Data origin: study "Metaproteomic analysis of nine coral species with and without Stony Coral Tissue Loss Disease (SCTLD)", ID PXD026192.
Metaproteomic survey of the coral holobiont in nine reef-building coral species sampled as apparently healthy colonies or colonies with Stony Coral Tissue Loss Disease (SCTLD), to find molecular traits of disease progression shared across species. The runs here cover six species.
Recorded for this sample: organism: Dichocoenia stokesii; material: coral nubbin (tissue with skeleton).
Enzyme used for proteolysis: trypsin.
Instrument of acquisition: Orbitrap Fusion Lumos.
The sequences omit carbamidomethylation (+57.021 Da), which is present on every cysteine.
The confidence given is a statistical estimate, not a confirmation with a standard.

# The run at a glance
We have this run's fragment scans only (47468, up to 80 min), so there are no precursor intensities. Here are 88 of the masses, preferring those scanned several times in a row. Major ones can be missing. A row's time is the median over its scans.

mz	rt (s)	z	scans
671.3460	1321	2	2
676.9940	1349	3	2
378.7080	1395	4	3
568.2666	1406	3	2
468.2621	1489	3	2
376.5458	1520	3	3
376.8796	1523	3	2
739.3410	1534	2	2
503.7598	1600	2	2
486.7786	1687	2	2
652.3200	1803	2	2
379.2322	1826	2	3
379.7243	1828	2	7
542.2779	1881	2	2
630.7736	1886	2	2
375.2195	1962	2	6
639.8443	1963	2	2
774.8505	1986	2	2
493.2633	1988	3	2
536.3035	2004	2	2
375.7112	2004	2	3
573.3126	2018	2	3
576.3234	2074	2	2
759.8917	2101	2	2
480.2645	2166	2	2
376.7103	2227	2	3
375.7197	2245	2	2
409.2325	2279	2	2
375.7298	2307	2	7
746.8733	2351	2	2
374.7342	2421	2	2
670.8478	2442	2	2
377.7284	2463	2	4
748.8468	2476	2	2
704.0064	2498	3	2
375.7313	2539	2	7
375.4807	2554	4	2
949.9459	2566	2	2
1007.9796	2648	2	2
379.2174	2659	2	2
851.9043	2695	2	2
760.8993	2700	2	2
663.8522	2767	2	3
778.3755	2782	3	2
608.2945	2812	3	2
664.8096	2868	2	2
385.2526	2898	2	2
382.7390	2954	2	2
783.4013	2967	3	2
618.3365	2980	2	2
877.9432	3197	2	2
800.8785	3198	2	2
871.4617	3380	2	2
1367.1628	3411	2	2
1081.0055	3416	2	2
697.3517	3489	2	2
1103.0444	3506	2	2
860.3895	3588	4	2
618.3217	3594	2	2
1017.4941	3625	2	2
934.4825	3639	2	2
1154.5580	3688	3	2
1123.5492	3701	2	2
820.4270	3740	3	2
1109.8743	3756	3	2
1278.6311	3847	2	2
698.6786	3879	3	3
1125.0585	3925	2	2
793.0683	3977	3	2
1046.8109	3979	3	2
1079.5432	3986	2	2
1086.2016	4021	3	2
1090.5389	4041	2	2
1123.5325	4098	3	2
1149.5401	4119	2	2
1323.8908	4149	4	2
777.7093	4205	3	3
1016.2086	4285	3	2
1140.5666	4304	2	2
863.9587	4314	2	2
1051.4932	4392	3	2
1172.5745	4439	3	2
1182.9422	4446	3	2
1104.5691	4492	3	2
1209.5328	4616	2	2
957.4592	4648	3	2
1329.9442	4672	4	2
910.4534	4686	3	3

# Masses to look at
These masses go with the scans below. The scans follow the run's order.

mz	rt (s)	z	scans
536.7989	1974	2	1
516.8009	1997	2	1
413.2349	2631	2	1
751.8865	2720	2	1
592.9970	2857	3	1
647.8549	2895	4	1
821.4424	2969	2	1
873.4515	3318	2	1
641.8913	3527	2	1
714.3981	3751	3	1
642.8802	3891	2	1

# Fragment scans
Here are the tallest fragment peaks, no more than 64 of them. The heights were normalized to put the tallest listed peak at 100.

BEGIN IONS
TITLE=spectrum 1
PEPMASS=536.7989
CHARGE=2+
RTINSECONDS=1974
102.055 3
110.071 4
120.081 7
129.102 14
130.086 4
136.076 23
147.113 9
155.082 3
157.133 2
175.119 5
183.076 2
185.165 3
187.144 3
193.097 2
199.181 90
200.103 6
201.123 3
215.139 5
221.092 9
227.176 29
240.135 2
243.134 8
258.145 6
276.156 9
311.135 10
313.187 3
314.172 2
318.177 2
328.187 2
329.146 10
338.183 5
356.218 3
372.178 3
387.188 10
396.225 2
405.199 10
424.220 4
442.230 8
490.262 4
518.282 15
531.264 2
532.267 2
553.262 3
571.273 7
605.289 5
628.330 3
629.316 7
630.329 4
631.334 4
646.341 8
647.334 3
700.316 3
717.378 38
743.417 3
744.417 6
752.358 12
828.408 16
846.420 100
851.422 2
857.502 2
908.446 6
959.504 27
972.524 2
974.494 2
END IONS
Match: LLEAQLEEK, secure, 99%
Fragment assignments: 102.06 -> imm. E, 129.10 -> y1-H2O, 130.09 -> y1-NH3, 147.11 -> y1, 199.18 -> a2, 200.10 -> AQ internal, 215.14 -> LE-CO internal, 227.18 -> b2, 243.13 -> LE internal, 258.15 -> y2-H2O, 276.16 -> y2, 311.14 -> EAQ-H2O internal, 313.19 -> AQL internal, 314.17 -> LEA internal, 329.15 -> EAQ internal, 356.22 -> b3, 372.18 -> LEE internal, 387.19 -> y3-H2O, 405.20 -> y3, 442.23 -> LEAQ internal, 518.28 -> y4, 628.33 -> y5-H2O, 629.32 -> y5-NH3, 646.34 -> y5, 717.38 -> y6, 828.41 -> y7-H2O, 846.42 -> y7, 959.50 -> y8

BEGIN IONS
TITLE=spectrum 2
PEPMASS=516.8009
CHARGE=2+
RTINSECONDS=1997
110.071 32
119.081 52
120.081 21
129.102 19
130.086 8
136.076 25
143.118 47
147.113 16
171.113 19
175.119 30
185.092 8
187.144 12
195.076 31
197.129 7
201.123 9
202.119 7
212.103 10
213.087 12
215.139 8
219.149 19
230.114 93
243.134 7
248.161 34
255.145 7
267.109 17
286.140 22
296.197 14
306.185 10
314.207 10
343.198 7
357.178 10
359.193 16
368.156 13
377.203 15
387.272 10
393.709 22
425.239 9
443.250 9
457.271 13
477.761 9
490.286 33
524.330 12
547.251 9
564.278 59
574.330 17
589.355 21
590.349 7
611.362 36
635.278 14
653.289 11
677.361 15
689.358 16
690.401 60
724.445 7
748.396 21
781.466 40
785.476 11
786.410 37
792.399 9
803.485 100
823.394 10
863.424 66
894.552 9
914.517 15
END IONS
Match: TQITVLETK, secure, 99%
Fragment assignments: 129.10 -> y1-H2O, 130.09 -> y1-NH3, 147.11 -> y1, 202.12 -> a2, 212.10 -> b2-H2O, 213.09 -> b2-NH3, 230.11 -> b2, 248.16 -> y2, 296.20 -> ITV-H2O internal, 314.21 -> ITV internal, 343.20 -> b3, 359.19 -> y3-H2O, 377.20 -> y3, 443.25 -> TVLE internal, 457.27 -> y8-H2O++, 490.29 -> y4, 589.36 -> y5, 690.40 -> y6, 785.48 -> y7-H2O, 803.49 -> y7, 914.52 -> y8-NH3

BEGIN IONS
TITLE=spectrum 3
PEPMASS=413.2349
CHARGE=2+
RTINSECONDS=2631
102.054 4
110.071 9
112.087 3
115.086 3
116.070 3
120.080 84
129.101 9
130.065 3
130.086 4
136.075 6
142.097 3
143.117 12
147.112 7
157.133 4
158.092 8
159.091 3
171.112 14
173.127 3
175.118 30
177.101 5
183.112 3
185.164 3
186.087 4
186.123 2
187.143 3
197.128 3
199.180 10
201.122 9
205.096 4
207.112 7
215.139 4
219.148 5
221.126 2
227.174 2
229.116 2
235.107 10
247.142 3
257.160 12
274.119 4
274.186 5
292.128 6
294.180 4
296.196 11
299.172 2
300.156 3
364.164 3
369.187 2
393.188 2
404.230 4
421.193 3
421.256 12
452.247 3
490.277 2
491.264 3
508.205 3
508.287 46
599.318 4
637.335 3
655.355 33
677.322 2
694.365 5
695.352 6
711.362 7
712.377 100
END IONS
Match: LGFSFVR, probable, 95%
Fragment assignments: 112.09 -> imm. R-NH3, 120.08 -> imm. F, 143.12 -> a2, 158.09 -> y1-NH3, 171.11 -> b2, 175.12 -> y1, 177.10 -> GF-CO internal, 205.10 -> GF internal, 207.11 -> FS-CO internal, 219.15 -> FV-CO internal, 235.11 -> FS internal, 247.14 -> FV internal, 257.16 -> y2-NH3, 274.12 -> GFS-H2O internal, 274.19 -> y2, 292.13 -> GFS internal, 404.23 -> precursor-H2O++, 421.26 -> y3, 490.28 -> y4-H2O, 491.26 -> y4-NH3, 508.29 -> y4, 655.36 -> y5, 694.37 -> y6-H2O, 695.35 -> y6-NH3, 712.38 -> y6

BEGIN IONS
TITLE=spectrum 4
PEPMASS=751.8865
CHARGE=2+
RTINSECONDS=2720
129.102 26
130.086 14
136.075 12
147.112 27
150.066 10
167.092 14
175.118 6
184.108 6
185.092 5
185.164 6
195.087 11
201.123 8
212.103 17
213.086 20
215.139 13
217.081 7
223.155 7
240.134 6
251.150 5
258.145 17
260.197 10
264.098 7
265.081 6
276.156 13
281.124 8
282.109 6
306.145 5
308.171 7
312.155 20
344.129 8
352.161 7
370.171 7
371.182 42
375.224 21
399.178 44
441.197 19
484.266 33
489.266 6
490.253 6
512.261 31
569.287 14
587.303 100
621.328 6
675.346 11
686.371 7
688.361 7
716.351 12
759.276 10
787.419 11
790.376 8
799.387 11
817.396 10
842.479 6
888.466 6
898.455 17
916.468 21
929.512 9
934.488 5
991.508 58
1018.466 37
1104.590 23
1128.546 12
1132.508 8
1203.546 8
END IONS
Match: unidentified

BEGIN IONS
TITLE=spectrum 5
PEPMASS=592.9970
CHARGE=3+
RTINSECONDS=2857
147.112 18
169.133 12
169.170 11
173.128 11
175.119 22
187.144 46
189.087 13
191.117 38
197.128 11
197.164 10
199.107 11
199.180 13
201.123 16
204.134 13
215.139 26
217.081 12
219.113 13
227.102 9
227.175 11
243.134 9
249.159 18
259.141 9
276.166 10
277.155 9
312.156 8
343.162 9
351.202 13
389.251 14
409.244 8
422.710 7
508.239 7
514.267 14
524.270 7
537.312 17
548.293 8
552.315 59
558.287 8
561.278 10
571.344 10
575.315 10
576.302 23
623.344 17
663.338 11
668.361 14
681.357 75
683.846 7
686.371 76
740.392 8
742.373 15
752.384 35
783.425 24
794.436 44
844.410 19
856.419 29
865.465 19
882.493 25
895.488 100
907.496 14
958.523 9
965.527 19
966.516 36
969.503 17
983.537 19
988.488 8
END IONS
Match: KLTVEDPVTLEYITR, secure, 99%
Fragment assignments: 169.13 -> PV-CO internal, 173.13 -> TV-CO internal, 175.12 -> y1, 187.14 -> LT-CO internal, 197.13 -> PV internal, 201.12 -> TV internal, 215.14 -> LT internal, 243.13 -> LE internal, 249.16 -> YI-CO internal, 259.14 -> y2-NH3, 276.17 -> y2, 277.16 -> YI internal, 312.16 -> DPV internal, 389.25 -> y3, 552.32 -> y4, 571.34 -> b5, 668.36 -> b6-H2O, 681.36 -> y5, 686.37 -> b6, 783.43 -> b7, 794.44 -> y6, 865.47 -> b8-NH3, 882.49 -> b8, 895.49 -> y7, 965.53 -> b9-H2O, 966.52 -> b9-NH3, 983.54 -> b9

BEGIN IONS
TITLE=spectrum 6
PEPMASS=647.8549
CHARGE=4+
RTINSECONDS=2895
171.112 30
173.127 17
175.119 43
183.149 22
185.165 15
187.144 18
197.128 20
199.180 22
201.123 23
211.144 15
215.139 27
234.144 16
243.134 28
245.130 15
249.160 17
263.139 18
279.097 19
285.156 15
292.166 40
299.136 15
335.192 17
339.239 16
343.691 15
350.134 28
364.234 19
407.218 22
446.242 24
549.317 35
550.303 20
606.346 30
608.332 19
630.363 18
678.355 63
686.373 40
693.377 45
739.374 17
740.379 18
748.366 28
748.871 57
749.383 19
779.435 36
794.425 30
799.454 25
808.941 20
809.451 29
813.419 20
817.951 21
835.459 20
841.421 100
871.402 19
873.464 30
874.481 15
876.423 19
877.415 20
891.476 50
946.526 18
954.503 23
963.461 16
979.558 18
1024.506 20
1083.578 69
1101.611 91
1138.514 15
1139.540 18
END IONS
Match: LLHGEQYLELYKPLPTSGTLTSK, secure, 99%
Fragment assignments: 183.15 -> PL-CO internal, 187.14 -> TL-CO internal, 197.13 -> TL-H2O internal, 199.18 -> a2, 211.14 -> PL internal, 215.14 -> TL internal, 234.14 -> y2, 243.13 -> LE internal, 292.17 -> YK internal, 335.19 -> y3, 339.24 -> KPL internal, 364.23 -> b3, 446.24 -> y9++, 550.30 -> b5, 606.35 -> y6, 678.36 -> b6, 693.38 -> y7, 794.43 -> y8, 808.94 -> y15-H2O++, 813.42 -> a7, 817.95 -> y15++, 841.42 -> b7, 873.46 -> y9-H2O, 891.48 -> y9, 954.50 -> b8, 1101.61 -> y11

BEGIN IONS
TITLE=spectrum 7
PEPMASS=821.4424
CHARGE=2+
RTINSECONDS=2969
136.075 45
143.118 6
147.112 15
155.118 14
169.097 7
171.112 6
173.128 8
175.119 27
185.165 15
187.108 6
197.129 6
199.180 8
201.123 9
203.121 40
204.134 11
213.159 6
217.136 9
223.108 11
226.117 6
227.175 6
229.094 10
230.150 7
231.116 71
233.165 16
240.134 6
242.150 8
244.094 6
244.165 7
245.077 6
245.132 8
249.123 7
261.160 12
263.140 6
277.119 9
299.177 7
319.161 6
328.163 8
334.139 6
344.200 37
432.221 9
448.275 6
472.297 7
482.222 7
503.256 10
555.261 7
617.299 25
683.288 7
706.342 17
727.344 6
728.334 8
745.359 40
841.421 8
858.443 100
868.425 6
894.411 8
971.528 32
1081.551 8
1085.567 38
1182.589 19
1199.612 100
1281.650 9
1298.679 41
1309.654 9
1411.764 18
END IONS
Match: VMLVNNILQNAQER, secure, 99%
Fragment assignments: 175.12 -> y1, 185.17 -> LV-CO internal, 199.18 -> IL-CO internal, 203.12 -> a2, 213.16 -> LV internal, 217.14 -> ML-CO internal, 227.18 -> IL internal, 229.09 -> NN internal, 231.12 -> b2, 242.15 -> LQ internal, 245.13 -> ML internal, 328.16 -> VNN internal, 344.20 -> b3, 432.22 -> y3, 503.26 -> y4, 617.30 -> y5, 727.34 -> y6-H2O, 728.33 -> y6-NH3, 745.36 -> y6, 841.42 -> y7-NH3, 858.44 -> y7, 971.53 -> y8, 1085.57 -> y9, 1182.59 -> y10-NH3, 1199.61 -> y10, 1281.65 -> y11-NH3, 1298.68 -> y11, 1411.76 -> y12

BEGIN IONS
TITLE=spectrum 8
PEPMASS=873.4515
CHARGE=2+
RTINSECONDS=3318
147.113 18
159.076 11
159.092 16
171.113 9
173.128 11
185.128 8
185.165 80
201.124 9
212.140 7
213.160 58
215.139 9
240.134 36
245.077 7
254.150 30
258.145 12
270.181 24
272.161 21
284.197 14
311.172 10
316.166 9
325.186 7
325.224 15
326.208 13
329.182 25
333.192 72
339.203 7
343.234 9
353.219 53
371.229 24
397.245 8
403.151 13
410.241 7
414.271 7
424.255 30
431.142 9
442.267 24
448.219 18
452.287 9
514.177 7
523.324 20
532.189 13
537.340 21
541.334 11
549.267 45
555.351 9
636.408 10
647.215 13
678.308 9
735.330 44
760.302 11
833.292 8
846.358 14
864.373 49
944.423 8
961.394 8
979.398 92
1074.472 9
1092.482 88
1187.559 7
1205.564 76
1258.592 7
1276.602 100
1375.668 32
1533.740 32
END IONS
Match: VLGTVALIDEGETDWK, secure, 99%
Fragment assignments: 147.11 -> y1, 159.08 -> GT internal, 159.09 -> imm. W, 171.11 -> LG internal, 173.13 -> TV-CO internal, 185.13 -> AL internal, 185.17 -> a2, 201.12 -> TV internal, 213.16 -> b2, 240.13 -> GTV-H2O internal, 245.08 -> DE internal, 254.15 -> LGT-H2O internal, 258.15 -> GTV internal, 270.18 -> b3, 272.16 -> LGT internal, 284.20 -> VAL internal, 316.17 -> y2-NH3, 329.18 -> GTVA internal, 333.19 -> y2, 343.23 -> a4, 353.22 -> b4-H2O, 371.23 -> b4, 431.14 -> DEGE internal, 448.22 -> y3, 452.29 -> b5-H2O, 523.32 -> b6-H2O, 541.33 -> b6, 549.27 -> y4, 636.41 -> b7-H2O, 678.31 -> y5, 735.33 -> y6, 846.36 -> y7-H2O, 864.37 -> y7, 961.39 -> y8-H2O, 979.40 -> y8, 1074.47 -> y9-H2O, 1092.48 -> y9, 1187.56 -> y10-H2O, 1205.56 -> y10, 1258.59 -> y11-H2O, 1276.60 -> y11, 1375.67 -> y12, 1533.74 -> y14

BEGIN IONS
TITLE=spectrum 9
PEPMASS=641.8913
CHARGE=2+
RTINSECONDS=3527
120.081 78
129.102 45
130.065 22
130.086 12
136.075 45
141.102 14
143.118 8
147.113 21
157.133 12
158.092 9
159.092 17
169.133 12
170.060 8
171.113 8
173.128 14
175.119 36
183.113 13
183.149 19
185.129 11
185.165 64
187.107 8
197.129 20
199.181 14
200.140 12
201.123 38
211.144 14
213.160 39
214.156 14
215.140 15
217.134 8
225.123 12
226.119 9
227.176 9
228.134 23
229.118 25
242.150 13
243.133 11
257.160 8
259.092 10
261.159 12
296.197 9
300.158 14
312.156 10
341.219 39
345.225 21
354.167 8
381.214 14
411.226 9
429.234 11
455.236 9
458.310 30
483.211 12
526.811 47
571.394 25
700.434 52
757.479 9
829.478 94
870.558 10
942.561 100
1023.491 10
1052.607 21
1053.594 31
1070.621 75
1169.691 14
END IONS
Match: IVQLEELLAVR, secure, 99%
Fragment assignments: 143.12 -> AV-CO internal, 157.13 -> LA-CO internal, 158.09 -> y1-NH3, 171.11 -> AV internal, 175.12 -> y1, 185.13 -> LA internal, 185.17 -> a2, 199.18 -> LL-CO internal, 200.14 -> VQ-CO internal, 213.16 -> b2, 214.16 -> QL-CO internal, 215.14 -> LE-CO internal, 225.12 -> LE-H2O internal, 227.18 -> LL internal, 228.13 -> VQ internal, 242.15 -> QL internal, 243.13 -> LE internal, 257.16 -> y2-NH3, 259.09 -> EE internal, 341.22 -> b3, 345.23 -> y3, 458.31 -> y4, 526.81 -> y9-H2O++, 571.39 -> y5, 700.43 -> y6, 829.48 -> y7, 942.56 -> y8, 1052.61 -> y9-H2O, 1053.59 -> y9-NH3, 1070.62 -> y9, 1169.69 -> y10

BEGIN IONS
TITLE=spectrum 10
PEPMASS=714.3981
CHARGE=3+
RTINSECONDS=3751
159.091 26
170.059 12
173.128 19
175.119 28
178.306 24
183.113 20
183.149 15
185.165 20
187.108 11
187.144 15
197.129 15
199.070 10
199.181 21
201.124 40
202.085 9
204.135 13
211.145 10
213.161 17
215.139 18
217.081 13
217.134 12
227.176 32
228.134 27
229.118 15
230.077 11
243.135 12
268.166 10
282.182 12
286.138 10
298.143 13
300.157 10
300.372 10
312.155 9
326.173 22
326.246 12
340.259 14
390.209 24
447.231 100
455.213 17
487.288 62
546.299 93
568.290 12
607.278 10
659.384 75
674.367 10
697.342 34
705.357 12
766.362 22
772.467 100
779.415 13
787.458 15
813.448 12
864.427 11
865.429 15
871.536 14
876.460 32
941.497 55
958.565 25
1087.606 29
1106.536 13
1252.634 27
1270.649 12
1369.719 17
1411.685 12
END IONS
Match: KSSAIPLDEIESVILVGGGTR, secure, 99%
Fragment assignments: 175.12 -> y1, 183.15 -> IP-CO internal, 185.17 -> VI-CO internal, 187.11 -> SV internal, 199.07 -> ES-H2O internal, 199.18 -> IL-CO internal, 201.12 -> LD-CO internal, 211.15 -> IP internal, 213.16 -> VI internal, 215.14 -> EI-CO internal, 217.08 -> ES internal, 227.18 -> IL internal, 229.12 -> LD internal, 243.14 -> EI internal, 282.18 -> AIP internal, 286.14 -> b3-NH3, 326.17 -> PLD internal, 326.25 -> VIL internal, 390.21 -> y4, 447.23 -> y5, 455.21 -> PLDE internal, 487.29 -> b5, 546.30 -> y6, 659.38 -> y7, 697.34 -> PLDEIE internal, 772.47 -> y8, 871.54 -> y9, 941.50 -> b9, 958.57 -> y10, 1087.61 -> y11, 1252.63 -> b12-H2O, 1270.65 -> b12, 1369.72 -> b13

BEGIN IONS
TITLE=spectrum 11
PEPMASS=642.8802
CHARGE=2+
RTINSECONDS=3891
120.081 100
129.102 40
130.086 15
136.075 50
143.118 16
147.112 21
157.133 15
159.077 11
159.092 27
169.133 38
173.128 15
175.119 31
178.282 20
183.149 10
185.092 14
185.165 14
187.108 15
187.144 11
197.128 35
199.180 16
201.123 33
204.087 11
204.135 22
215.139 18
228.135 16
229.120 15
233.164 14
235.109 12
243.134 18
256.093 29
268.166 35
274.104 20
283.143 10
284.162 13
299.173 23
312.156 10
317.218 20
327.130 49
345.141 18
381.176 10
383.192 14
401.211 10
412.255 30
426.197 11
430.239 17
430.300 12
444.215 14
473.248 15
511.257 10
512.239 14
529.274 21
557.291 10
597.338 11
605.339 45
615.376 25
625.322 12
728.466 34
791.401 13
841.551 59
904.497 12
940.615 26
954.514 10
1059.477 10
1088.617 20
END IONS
Match: DGTAVLINALIGK, secure, 99%
Fragment assignments: 129.10 -> y1-H2O, 130.09 -> y1-NH3, 147.11 -> y1, 187.11 -> y2-NH3, 204.14 -> y2, 256.09 -> b3-H2O, 274.10 -> b3, 299.17 -> INA internal, 317.22 -> y3, 327.13 -> b4-H2O, 345.14 -> b4, 412.26 -> LINA internal, 426.20 -> b5-H2O, 430.30 -> y4, 444.22 -> b5, 557.29 -> b6, 615.38 -> y6, 728.47 -> y7, 841.55 -> y8, 940.62 -> y9

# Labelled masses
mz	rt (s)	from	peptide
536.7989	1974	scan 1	LLEAQLEEK
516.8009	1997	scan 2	TQITVLETK
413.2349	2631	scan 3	LGFSFVR
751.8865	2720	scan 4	unlabelled
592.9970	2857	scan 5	KLTVEDPVTLEYITR
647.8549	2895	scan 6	LLHGEQYLELYKPLPTSGTLTSK
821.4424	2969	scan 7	VMLVNNILQNAQER
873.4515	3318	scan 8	VLGTVALIDEGETDWK
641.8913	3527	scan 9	IVQLEELLAVR
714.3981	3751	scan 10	KSSAIPLDEIESVILVGGGTR
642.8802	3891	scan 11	DGTAVLINALIGK